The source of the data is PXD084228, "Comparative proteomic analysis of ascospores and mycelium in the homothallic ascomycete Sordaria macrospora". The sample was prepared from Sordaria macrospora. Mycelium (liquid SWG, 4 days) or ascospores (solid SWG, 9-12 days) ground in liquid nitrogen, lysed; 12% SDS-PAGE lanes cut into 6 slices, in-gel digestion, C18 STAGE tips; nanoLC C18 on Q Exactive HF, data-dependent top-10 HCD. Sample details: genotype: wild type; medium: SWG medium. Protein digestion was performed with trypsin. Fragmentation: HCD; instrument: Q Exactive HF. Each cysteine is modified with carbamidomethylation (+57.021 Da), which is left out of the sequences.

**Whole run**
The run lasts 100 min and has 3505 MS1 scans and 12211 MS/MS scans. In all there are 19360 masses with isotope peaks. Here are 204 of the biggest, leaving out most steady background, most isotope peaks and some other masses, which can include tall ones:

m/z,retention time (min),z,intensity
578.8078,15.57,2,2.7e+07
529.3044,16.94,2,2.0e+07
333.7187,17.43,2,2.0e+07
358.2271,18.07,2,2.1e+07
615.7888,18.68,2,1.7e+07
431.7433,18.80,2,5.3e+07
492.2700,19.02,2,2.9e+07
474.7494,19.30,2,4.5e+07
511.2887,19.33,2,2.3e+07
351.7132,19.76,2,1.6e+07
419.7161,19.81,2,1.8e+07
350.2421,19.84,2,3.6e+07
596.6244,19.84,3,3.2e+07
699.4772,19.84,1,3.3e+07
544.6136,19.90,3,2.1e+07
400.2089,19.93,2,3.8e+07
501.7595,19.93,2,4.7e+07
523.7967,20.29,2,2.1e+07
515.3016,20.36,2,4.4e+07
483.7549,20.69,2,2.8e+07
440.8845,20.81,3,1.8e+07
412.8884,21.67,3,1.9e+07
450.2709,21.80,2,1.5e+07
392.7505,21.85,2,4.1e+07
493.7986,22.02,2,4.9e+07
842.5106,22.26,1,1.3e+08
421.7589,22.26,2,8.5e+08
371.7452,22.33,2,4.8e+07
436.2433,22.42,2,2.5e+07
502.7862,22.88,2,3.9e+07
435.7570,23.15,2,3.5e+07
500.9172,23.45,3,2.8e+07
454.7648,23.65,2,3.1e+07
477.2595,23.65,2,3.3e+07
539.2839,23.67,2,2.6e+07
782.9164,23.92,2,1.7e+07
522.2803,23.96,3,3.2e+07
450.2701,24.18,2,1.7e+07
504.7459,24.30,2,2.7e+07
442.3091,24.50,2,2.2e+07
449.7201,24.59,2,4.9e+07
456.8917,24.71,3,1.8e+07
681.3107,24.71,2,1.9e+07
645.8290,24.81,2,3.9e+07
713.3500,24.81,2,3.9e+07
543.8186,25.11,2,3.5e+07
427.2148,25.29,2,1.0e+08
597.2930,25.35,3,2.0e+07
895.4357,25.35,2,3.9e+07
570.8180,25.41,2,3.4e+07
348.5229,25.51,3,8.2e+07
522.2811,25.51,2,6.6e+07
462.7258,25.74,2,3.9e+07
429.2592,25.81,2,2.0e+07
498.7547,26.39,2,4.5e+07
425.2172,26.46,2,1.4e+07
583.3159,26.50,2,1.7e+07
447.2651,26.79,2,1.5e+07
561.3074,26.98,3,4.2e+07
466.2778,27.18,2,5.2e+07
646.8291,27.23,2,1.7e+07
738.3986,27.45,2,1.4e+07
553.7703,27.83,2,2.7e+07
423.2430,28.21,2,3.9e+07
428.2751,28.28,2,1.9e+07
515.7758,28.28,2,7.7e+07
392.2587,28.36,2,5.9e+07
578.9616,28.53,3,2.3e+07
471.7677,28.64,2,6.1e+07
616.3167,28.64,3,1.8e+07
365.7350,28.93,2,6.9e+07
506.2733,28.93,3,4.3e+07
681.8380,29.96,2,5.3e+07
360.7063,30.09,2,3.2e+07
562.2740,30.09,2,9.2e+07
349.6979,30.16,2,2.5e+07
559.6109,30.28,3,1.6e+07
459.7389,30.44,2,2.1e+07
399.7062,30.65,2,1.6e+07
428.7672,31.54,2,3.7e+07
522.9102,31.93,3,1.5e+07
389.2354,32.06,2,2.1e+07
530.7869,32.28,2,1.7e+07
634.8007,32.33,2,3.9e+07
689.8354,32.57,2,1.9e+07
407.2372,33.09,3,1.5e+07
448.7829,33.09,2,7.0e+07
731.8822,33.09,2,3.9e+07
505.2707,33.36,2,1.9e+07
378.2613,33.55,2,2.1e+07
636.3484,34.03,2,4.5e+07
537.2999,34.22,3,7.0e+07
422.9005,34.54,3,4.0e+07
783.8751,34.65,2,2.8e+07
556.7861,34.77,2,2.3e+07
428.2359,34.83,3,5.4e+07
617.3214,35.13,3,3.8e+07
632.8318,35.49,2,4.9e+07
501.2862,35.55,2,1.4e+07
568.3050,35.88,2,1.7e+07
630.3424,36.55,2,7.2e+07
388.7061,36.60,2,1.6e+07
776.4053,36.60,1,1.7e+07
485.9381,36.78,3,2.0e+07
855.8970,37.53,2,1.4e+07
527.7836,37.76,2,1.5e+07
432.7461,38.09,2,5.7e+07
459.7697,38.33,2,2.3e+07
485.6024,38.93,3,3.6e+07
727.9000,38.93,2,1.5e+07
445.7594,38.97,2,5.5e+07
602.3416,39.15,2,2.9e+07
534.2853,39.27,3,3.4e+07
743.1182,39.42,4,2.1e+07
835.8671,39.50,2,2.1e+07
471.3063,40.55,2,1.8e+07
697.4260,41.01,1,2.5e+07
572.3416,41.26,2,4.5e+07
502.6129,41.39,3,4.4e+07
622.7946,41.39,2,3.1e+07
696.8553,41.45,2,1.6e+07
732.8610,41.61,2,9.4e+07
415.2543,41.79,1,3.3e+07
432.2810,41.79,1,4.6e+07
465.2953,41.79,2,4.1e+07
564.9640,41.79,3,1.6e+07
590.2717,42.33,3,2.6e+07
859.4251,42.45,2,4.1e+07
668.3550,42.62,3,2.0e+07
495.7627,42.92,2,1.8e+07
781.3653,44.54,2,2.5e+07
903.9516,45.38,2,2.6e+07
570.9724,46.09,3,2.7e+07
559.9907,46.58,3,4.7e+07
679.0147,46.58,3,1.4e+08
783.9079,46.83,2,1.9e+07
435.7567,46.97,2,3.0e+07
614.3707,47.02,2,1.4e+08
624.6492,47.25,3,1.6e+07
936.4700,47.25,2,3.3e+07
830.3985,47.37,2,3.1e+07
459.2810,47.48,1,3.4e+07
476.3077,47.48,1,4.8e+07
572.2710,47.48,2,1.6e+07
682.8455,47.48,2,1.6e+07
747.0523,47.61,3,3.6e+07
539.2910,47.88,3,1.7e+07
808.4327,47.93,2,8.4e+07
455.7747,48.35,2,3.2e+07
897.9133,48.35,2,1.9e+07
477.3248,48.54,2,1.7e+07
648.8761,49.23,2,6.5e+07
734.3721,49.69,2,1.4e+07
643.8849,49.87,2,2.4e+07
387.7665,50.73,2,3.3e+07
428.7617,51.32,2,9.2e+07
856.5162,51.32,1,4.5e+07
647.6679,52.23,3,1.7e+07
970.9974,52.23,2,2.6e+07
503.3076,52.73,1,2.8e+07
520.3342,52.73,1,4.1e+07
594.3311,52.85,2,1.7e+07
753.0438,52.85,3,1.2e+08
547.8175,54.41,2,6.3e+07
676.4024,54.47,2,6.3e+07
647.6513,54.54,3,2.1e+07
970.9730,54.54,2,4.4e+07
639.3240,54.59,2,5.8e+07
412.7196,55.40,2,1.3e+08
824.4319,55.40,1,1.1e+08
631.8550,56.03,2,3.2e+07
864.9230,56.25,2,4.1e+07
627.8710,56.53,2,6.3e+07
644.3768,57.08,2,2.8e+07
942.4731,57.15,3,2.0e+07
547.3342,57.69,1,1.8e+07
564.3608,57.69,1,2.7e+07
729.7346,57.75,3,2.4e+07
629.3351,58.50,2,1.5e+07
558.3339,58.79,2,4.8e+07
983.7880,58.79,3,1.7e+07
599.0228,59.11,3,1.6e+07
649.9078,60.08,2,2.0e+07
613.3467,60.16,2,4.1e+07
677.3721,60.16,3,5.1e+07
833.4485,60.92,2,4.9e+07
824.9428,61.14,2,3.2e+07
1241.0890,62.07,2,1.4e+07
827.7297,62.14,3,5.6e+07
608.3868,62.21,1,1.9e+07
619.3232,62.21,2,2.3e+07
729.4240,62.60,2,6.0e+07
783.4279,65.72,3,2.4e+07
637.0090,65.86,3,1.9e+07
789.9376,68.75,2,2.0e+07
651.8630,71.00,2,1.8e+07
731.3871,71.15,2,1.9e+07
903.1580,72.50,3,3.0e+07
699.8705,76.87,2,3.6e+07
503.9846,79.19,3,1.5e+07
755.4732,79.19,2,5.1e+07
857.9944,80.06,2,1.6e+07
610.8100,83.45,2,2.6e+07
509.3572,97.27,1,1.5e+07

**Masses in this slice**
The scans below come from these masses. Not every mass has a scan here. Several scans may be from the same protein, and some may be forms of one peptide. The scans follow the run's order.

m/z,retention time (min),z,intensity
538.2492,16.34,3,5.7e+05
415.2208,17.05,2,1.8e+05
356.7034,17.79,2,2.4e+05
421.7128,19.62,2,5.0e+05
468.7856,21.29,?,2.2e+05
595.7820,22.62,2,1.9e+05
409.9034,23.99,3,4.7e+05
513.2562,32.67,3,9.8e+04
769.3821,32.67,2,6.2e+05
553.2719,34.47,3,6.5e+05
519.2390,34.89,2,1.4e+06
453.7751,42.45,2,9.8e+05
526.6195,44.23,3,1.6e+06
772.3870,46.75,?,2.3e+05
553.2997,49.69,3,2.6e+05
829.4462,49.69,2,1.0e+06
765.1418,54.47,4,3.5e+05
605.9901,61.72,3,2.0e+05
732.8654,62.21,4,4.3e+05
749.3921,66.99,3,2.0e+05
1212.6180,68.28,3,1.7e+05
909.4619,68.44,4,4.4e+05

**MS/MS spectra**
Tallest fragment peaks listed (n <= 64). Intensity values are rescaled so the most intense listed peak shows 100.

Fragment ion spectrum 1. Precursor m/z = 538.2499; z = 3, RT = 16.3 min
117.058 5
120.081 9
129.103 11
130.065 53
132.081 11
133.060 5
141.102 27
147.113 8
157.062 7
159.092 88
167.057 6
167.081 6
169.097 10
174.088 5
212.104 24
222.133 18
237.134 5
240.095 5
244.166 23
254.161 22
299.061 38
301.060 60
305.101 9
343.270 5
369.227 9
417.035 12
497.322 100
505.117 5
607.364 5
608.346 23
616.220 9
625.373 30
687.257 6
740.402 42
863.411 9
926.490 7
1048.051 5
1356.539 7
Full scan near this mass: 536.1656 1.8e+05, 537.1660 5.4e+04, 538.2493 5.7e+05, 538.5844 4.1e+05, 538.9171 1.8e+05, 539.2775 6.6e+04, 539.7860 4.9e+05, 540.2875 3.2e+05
Fragment matches:
y1 +K	147.113
y2 +P	244.166
y4 +PR	497.322
y5 +Q	625.373
y6 +D	740.402
y7 +W	926.490
b2 +AP	169.097
b7	687.257
y1-H2O	129.103
y5-NH3	608.346
a2	141.102
internal-PN	212.104
internal-PR	254.161
internal-PNSSDD	616.220
immonium W	159.092
Top candidate: APNSSDDWDQPRPK (99%)

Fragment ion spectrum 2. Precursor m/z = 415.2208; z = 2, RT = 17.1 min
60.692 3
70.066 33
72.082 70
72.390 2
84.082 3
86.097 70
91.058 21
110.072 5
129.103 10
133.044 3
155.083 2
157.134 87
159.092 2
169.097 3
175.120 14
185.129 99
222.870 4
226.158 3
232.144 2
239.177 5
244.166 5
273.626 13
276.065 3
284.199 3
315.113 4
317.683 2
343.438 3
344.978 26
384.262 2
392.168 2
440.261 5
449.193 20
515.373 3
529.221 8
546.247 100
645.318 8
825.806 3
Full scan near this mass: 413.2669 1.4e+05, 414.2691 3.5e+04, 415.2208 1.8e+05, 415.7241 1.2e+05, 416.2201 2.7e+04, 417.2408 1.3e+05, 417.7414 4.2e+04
Fragment matches:
y1 +R	175.120
y2 +G	232.144
y3 +C	392.168
y4 +G	449.193
y5 +P	546.247
y5++	273.626
y6 +V	645.318
b2 +AL	185.129
b3 +V	284.199
y5-NH3	529.221
a2	157.134
internal-PG	155.083
internal-PGC	315.113
immonium P	70.066
immonium V	72.082
immonium L/I	86.097
immonium C(cam)	133.044
Top candidate: ALVPGCGR (99%)

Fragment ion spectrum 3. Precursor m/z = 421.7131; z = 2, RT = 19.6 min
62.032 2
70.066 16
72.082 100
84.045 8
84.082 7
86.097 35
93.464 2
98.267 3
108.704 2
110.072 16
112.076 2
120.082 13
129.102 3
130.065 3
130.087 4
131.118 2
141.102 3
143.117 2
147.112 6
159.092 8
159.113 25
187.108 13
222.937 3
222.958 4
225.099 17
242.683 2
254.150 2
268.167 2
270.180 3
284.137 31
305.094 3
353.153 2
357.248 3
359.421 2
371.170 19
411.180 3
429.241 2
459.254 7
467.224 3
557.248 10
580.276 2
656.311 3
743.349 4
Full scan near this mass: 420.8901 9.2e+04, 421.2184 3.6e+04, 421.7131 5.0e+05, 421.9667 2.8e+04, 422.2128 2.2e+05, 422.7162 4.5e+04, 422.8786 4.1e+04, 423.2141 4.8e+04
Fragment matches:
y2 +HQ	284.137
y3 +S	371.170
y4 +W	557.248
y5 +V	656.311
y6 +S	743.349
b2 +VS	187.108
y3-H2O	353.153
b3-H2O	268.167
a2	159.113
internal-SH	225.099
internal-WSH	411.180
immonium V	72.082
immonium Q-NH3	84.045
immonium H	110.072
immonium W	159.092
Top candidate: VSVWSHQ (98%)

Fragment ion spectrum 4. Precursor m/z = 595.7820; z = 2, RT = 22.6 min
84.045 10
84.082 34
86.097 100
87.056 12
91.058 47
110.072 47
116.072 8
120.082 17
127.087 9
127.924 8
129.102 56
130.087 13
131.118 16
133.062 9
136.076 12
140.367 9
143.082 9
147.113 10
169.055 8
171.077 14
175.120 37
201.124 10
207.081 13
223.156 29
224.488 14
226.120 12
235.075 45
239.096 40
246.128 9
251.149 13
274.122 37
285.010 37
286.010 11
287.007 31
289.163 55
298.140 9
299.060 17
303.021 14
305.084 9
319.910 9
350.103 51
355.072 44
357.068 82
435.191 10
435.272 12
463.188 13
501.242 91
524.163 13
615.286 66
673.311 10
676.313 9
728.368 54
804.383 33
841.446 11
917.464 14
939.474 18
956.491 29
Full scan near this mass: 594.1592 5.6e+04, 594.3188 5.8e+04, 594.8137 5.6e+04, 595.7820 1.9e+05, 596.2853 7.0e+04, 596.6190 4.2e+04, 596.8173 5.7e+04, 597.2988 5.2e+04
Fragment matches:
y1 +R	175.120
y3 +GG	289.163
y5 +PD	501.242
y6 +N	615.286
y7 +L	728.368
y8 +L	841.446
y9 +D	956.491
b2 +M[Oxidation]S	235.075
b3 +D	350.103
b4 +L	463.188
b2-CH4SO	171.077
a2	207.081
a4	435.191
immonium L/I	86.097
immonium N	87.056
Top candidate: M[Oxidation]SDLLNPDGGR (99%)

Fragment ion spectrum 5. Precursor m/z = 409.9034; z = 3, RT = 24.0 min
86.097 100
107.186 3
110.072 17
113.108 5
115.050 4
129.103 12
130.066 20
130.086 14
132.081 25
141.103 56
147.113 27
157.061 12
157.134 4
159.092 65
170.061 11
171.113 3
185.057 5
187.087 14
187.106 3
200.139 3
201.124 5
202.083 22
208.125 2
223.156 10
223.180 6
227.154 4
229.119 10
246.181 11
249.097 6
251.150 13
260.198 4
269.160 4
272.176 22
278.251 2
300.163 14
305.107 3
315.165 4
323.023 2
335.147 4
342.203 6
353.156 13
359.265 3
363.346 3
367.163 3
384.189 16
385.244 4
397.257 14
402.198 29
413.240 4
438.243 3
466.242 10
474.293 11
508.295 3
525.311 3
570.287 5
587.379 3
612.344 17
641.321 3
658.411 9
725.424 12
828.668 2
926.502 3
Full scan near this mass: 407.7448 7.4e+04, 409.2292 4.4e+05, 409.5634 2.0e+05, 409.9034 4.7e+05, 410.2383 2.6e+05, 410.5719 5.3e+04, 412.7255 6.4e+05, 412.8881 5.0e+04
Fragment matches:
y1 +K	147.113
y2 +V	246.181
y3 +L	359.265
y4 +D	474.293
y5 +L	587.379
y6 +A	658.411
b2 +KA	200.139
b3 +D	315.165
b4 +S	402.198
b6 +PA	570.287
b7 +A	641.321
y1-H2O	129.103
y1-NH3	130.086
b4-H2O	384.189
internal-LDL	342.203
internal-ALDL	413.240
immonium L/I	86.097
Top candidate: KADSPAALDLVK (99%)

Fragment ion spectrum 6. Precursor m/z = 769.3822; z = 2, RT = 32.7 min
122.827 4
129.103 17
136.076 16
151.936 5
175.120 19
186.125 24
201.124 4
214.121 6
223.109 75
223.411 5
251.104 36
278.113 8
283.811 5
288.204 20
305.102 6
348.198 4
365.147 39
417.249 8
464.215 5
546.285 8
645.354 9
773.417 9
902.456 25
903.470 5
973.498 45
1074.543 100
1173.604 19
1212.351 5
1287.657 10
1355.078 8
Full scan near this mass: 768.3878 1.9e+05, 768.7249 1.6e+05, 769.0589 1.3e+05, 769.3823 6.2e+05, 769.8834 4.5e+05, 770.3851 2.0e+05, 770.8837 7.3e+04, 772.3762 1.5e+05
Fragment matches:
y1 +R	175.120
y2 +I	288.204
y3 +E	417.249
y4 +E	546.285
y5 +V	645.354
y6 +Q	773.417
y7 +E	902.456
y8 +A	973.498
y9 +T	1074.543
y10 +V	1173.604
y11 +N	1287.657
b2 +SY	251.104
b3 +N	365.147
b4 +V	464.215
a2	223.109
internal-NV-CO	186.125
internal-VT	201.124
internal-NV	214.121
internal-YN	278.113
immonium Y	136.076
Top candidate: SYNVTAEQVEEIR (99%)

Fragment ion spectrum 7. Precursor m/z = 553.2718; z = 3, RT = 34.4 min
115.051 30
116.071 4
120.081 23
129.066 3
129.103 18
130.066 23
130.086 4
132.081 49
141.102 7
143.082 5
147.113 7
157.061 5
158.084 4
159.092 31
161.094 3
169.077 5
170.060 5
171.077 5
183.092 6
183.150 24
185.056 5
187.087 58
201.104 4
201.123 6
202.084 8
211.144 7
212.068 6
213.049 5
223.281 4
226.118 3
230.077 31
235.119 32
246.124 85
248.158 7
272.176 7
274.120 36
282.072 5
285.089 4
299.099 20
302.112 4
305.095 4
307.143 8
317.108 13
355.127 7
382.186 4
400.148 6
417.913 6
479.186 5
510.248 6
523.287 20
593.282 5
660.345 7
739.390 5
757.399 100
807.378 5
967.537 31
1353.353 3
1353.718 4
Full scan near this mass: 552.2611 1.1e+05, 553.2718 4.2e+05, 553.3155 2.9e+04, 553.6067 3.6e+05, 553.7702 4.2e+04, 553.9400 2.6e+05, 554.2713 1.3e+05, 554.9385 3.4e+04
Fragment matches:
y1 +K	147.113
y2 +T	248.158
y4 +FQ	523.287
y5 +H	660.345
y6 +P	757.399
y8 +PI	967.537
b2 +SW	274.120
y1-H2O	129.103
y1-NH3	130.086
y2-NH3++	116.071
y6-H2O	739.390
a2	246.124
internal-PI-CO	183.150
internal-NS	202.084
internal-PI	211.144
internal-DN	230.077
internal-PH	235.119
internal-DNS-H2O	299.099
internal-WD	302.112
internal-DNS	317.108
internal-PHF	382.186
internal-PHFQ	510.248
immonium F	120.081
immonium W	159.092
Top candidate: SWDNSTPIPHFQTK (99%)

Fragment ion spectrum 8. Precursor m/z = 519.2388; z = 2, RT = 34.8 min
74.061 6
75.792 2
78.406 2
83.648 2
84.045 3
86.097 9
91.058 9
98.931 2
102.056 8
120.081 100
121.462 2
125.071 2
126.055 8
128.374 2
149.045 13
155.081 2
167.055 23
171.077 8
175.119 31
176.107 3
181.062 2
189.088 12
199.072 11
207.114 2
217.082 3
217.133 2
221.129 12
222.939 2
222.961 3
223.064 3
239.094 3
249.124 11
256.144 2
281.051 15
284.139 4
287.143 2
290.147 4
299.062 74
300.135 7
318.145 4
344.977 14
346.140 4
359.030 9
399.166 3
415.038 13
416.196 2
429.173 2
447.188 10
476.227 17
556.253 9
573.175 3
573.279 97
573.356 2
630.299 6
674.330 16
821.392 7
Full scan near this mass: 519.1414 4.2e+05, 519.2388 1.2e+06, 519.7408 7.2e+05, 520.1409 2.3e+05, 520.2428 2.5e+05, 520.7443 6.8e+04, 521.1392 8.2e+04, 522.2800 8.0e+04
Fragment matches:
y1 +R	175.119
y2 +D	290.147
y3 +W	476.227
y4 +P	573.279
y4++	287.143
y5 +T	674.330
y6 +F	821.392
b2 +ES	217.082
y4-NH3	556.253
b2-H2O	199.072
b3-H2O	346.140
b4-H2O	447.188
a1	102.056
a2	189.088
internal-FT-CO	221.129
internal-FT	249.124
internal-PW-CO	256.144
internal-PW	284.139
internal-PWD	399.166
immonium T	74.061
immonium E-H2O	84.045
immonium F	120.081
Top candidate: ESFTPWDR (99%)

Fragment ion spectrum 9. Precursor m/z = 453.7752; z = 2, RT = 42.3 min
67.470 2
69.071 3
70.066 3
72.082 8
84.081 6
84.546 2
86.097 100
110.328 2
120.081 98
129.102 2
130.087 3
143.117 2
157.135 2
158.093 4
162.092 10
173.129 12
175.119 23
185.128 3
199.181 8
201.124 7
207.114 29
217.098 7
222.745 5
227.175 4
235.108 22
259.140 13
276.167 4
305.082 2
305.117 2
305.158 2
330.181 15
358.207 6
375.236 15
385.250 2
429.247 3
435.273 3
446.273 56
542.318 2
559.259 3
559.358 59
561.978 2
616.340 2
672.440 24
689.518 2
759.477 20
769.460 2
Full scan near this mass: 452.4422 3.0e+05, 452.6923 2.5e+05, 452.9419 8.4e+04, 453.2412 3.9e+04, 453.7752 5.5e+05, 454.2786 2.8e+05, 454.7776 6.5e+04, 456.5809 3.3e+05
Fragment matches:
y1 +R	175.119
y2 +T	276.167
y3 +V	375.236
y4 +A	446.273
y5 +L	559.358
y6 +I	672.440
y7 +S	759.477
b2 +FS	235.108
y1-NH3	158.093
y2-NH3	259.140
y3-NH3	358.207
y4-NH3	429.247
b2-H2O	217.098
b3-H2O	330.181
a2	207.114
internal-LA-CO	157.135
internal-SI-CO	173.129
internal-LA	185.128
internal-IL-CO	199.181
internal-SI	201.124
internal-IL	227.175
immonium V	72.082
immonium L/I	86.097
immonium F	120.081
Top candidate: FSILAVTR (99%)

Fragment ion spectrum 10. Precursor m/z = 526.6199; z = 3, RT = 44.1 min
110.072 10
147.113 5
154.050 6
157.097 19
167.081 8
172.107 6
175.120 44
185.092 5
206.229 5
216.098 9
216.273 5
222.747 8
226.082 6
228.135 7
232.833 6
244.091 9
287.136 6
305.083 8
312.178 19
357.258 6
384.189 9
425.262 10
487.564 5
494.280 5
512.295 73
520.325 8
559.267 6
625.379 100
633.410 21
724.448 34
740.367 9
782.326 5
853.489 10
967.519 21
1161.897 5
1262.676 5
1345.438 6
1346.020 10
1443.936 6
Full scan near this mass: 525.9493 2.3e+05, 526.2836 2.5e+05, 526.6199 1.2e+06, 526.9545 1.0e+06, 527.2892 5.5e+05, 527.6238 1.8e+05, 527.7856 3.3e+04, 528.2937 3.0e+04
Fragment matches:
y1 +R	175.120
y2 +H	312.178
y3 +L	425.262
y4 +S	512.295
y5 +L	625.379
y6 +V	724.448
y7 +E	853.489
y4-H2O	494.280
y11-NH3	1262.676
internal-PS-CO	157.097
internal-PS-H2O	167.081
internal-PS	185.092
internal-SQ	216.098
internal-NE-H2O	226.082
internal-LN	228.135
internal-NE	244.091
internal-SQA	287.136
internal-PSQA	384.189
immonium H	110.072
Top candidate: GGPSQALNEVLSLHR (99%)

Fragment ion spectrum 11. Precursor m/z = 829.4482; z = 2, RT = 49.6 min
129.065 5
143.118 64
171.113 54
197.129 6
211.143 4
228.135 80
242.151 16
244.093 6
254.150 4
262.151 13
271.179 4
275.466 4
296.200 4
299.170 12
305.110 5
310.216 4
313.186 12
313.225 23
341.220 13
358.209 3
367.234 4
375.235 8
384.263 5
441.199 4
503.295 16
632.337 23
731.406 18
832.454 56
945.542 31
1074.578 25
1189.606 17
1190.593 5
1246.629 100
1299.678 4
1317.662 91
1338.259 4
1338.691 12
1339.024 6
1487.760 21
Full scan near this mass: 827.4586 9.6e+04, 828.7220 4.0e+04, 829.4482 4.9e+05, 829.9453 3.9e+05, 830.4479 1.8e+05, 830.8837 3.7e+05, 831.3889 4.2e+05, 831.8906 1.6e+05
Fragment matches:
y2 +SR	262.151
y3 +L	375.235
y4 +Q	503.295
y5 +E	632.337
y6 +V	731.406
y7 +T	832.454
y8 +L	945.542
y9 +E	1074.578
y10 +D	1189.606
y11 +G	1246.629
y12 +A	1317.662
y14 +GL	1487.760
b2 +AV	171.113
b3 +G	228.135
b4 +L	341.220
y3-NH3	358.209
a2	143.118
a4	313.225
internal-AG	129.065
internal-QL	242.151
internal-AGD	244.093
internal-GLAG	299.170
Top candidate: AVGLAGDELTVEQLSR (99%)

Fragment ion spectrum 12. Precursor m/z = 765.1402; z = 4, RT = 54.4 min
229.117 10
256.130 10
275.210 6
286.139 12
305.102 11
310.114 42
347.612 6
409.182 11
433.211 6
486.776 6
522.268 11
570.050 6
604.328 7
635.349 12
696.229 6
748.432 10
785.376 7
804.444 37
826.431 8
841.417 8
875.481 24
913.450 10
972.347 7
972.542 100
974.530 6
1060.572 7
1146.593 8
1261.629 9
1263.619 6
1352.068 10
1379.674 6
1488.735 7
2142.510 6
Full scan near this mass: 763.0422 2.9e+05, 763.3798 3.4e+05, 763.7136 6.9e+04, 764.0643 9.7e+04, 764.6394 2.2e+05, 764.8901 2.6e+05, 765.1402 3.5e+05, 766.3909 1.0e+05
Fragment matches:
y2 +KK	275.210
y5 +EEA	604.328
y7 +SL	804.444
y8 +A	875.481
y9 +P	972.542
y9++	486.776
y11 +SS	1146.593
y12 +D	1261.629
b3 +GHD	310.114
b4 +V	409.182
b5 +L	522.268
b6 +L	635.349
b7 +L	748.432
b16++	841.417
internal-LD	229.117
internal-SPA	256.130
internal-GLD	286.139
internal-FGLD	433.211
Top candidate: GHDVLLLSAHGYDVFGLDSSPASLEEAKK picked at isotope +2 (90%)

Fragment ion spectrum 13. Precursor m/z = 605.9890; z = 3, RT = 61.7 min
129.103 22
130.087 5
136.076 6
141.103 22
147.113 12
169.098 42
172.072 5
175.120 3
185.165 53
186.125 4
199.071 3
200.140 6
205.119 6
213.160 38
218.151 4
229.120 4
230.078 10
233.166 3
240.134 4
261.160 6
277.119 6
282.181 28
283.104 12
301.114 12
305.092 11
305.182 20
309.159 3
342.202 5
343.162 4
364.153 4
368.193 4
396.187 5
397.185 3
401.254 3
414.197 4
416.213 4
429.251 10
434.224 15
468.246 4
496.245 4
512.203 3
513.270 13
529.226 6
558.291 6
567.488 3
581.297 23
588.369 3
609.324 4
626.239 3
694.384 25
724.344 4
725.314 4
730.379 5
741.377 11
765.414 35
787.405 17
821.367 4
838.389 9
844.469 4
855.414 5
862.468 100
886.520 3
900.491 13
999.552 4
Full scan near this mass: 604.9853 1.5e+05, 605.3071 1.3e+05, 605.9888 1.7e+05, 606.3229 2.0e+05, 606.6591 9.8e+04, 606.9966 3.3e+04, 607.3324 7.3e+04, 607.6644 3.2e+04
Fragment matches:
y1 +K	147.113
y2 +A	218.151
y3 +S	305.182
y4 +E	434.224
y5 +F	581.297
y6 +L	694.384
y7 +A	765.414
y8 +P	862.468
b2 +LV	213.160
b3 +E	342.202
b5 +GN	513.270
b7 +LD	741.377
b8 +N	855.414
y1-H2O	129.103
y1-NH3	130.087
y2-H2O	200.140
y4-H2O	416.213
y8-H2O	844.469
b5-NH3	496.245
b6-NH3	609.324
b7-NH3	724.344
b8-NH3	838.389
a2	185.165
internal-PA-CO	141.103
internal-PA	169.098
internal-GN	172.072
internal-VE	229.120
internal-DN	230.078
internal-LF-CO	233.166
internal-LF	261.160
internal-FE	277.119
internal-PAL	282.181
internal-EGN-H2O	283.104
internal-EGN	301.114
internal-NLD	343.162
internal-FES	364.153
internal-EGNL	414.197
internal-PALF	429.251
internal-PALFE	558.291
Top candidate: LVEGNLDNVPALFESAK (99%)

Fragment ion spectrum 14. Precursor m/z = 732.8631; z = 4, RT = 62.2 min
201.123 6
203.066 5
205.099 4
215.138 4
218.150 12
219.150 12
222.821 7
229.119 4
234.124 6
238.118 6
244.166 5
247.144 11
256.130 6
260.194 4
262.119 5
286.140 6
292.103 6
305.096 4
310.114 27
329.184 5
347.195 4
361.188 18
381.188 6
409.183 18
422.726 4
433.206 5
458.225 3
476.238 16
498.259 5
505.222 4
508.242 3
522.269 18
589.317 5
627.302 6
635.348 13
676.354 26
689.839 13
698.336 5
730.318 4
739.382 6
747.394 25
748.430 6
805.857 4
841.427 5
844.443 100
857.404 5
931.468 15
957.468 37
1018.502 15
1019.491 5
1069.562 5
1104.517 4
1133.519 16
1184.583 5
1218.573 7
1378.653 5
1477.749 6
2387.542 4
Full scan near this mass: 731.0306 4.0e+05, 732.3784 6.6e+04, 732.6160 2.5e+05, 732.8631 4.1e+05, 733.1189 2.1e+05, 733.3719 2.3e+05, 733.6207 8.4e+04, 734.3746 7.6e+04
Fragment matches:
y2 +AK	218.150
y3 +E	347.195
y4 +E	476.238
y5 +L	589.317
y6 +S	676.354
y7 +A	747.394
y8 +P	844.443
y8++	422.726
y9 +S	931.468
y10 +S	1018.502
y11 +D	1133.519
y20+++	698.336
y27+++	957.468
b3 +GHD	310.114
b4 +V	409.183
b4++	205.099
b5 +L	522.269
b6 +L	635.348
b7 +L	748.430
b13	1378.653
b13++	689.839
b14 +V	1477.749
b14++	739.382
b16++ +FG	841.427
y2-NH3	201.123
y3-H2O	329.184
y4-H2O	458.225
b3-H2O	292.103
a4	381.188
internal-DS	203.066
internal-VF-CO	219.150
internal-LD	229.119
internal-SPA-H2O	238.118
internal-VF	247.144
internal-SPA	256.130
internal-GLD	286.140
internal-FGLD	433.206
internal-PASLE	498.259
internal-PASLEE	627.302
Top candidate: GHDVLLLSAHGYDVFGLDSSPASLEEAK picked at isotope +1 (99%)

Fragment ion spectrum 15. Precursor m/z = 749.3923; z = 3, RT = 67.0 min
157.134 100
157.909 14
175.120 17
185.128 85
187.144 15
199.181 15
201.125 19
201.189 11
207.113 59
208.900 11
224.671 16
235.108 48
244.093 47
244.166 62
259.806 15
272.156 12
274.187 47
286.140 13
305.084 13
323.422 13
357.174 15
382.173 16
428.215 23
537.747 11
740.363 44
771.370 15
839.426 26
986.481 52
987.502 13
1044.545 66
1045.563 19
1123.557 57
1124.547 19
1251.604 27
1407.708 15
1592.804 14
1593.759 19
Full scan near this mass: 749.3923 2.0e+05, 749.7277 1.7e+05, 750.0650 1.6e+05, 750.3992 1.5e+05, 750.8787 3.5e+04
Fragment matches:
y1 +R	175.120
y6	740.363
y7 +V	839.426
y8 +F	986.481
y9 +H	1123.557
y10 +Q	1251.604
y12 +GV	1407.708
y14 +AN	1592.804
b2 +AL	185.128
a2	157.134
internal-DGA	244.093
internal-IDG	286.140
Top candidate: ALIDGAIANGVQHFVYSSVER (90%)

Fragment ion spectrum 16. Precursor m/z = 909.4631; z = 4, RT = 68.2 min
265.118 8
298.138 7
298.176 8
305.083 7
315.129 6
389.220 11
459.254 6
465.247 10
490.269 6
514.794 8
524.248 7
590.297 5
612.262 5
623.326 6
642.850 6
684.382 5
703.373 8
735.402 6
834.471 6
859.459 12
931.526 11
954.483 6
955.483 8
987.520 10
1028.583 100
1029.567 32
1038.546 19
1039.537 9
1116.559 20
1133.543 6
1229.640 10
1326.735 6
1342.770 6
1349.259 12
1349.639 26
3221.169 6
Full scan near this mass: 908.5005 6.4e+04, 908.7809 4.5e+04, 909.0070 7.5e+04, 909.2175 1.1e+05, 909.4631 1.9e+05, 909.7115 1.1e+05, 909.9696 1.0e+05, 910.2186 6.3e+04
Fragment matches:
y4	459.254
y6 +LY	735.402
y7 +V	834.471
y8 +P	931.526
y9 +P	1028.583
y9++	514.794
y12 +GQL	1326.735
b3 +LFQ	389.220
b4 +T	490.269
b6 +PP	684.382
b9 +Q[Deamidated]AA	955.483
y19-H2O++	954.483
internal-PQ[Deamidated]A	298.138
internal-EGQ	315.129
Top candidate: LFQTPPQ[Deamidated]AAPTTTPEAGAADAAAEGQLPPVLYNPTK (80%) or LFQTPPQAAPTTTPEAGAADAAAEGQLPPVLYNPTK picked at isotope +1 (10%)

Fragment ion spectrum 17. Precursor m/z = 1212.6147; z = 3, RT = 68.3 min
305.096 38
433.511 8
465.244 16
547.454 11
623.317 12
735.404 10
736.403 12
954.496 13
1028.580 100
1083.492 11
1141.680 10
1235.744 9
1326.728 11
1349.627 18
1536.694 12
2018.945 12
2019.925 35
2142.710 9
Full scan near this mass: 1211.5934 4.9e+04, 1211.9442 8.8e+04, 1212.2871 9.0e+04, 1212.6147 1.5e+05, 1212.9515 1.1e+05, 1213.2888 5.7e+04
Fragment matches:
y6	735.404
y9 +PPV	1028.580
y10 +L	1141.680
y12 +GQ	1326.728
b9	954.496
b21-H2O	2018.945
internal-PPQAA	465.244
y6 isotope	736.403
Top candidate: LFQTPPQAAPTTTPEAGAADAAAEGQLPPVLYNPTK picked at isotope +2 (45%) or LFQTPPQAAPTTTPEAGAADAAAEGQ[Deamidated]LPPVLYNPTK picked at isotope +1 (10%)

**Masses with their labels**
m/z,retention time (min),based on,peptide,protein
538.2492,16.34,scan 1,APNSSDDWDQPRPK,Thiol methyltransferase (A0A8S8ZQP5)
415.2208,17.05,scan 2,ALVPGCGR,Thiol methyltransferase (A0A8S8ZQP5)
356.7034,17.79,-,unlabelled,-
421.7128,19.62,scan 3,VSVWSHQ,Thiol methyltransferase (A0A8S8ZQP5)
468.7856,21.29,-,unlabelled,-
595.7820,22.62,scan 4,M[Oxidation]SDLLNPDGGR,Thiol methyltransferase (A0A8S8ZQP5)
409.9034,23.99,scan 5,KADSPAALDLVK,NmrA-like domain-containing protein (A0A8S8ZQV8)
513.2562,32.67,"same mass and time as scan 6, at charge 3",SYNVTAEQVEEIR,Uncharacterized protein (A0A8S8ZG93)
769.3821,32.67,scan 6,SYNVTAEQVEEIR,Uncharacterized protein (A0A8S8ZG93)
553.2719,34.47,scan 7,SWDNSTPIPHFQTK,NmrA-like domain-containing protein (A0A8S8ZQV8)
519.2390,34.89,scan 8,ESFTPWDR,Thiol methyltransferase (A0A8S8ZQP5)
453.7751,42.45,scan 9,FSILAVTR,NmrA-like domain-containing protein (A0A8S8ZQV8)
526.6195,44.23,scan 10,GGPSQALNEVLSLHR,Thiol methyltransferase (A0A8S8ZQP5)
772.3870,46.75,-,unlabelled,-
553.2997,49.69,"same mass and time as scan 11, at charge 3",AVGLAGDELTVEQLSR,NmrA-like domain-containing protein (A0A8S8ZQV8)
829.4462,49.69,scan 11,AVGLAGDELTVEQLSR,NmrA-like domain-containing protein (A0A8S8ZQV8)
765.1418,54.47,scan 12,GHDVLLLSAHGYDVFGLDSSPASLEEAKK picked at isotope +2,Thiol methyltransferase (A0A8S8ZQP5)
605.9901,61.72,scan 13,LVEGNLDNVPALFESAK,NmrA-like domain-containing protein (A0A8S8ZQV8)
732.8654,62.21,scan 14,GHDVLLLSAHGYDVFGLDSSPASLEEAK picked at isotope +1,Thiol methyltransferase (A0A8S8ZQP5)
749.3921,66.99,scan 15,ALIDGAIANGVQHFVYSSVER,NmrA-like domain-containing protein (A0A8S8ZQV8)
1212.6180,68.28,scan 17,LFQTPPQAAPTTTPEAGAADAAAEGQLPPVLYNPTK picked at isotope +2 (only a guess),"Uncharacterized protein (A0A8S8ZG93), if the peptide is right"
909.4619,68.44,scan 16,LFQTPPQ[Deamidated]AAPTTTPEAGAADAAAEGQLPPVLYNPTK (uncertain),Uncharacterized protein (A0A8S8ZG93)

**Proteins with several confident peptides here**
- Scans 1, 2, 3, 4, 8, 10, 12 and 14: 8 peptides of Thiol methyltransferase (SMACR_08373, A0A8S8ZQP5). These scans cover residues 48-70, 76-126, 207-217 and 300-306 of its 306 residues.
- Scans 5, 7, 9, 11, 13 and 15: 6 peptides of NmrA-like domain-containing protein (SMACR_07756, A0A8S8ZQV8). These scans cover residues 42-61, 68-84, 119-139, 145-158 and 241-256 of its 334 residues.
- Scans 6 and 16: 2 peptides of Uncharacterized protein (SMACR_04374, A0A8S8ZG93). These scans cover residues 98-146 of its 220 residues. Scan 17 may belong here too.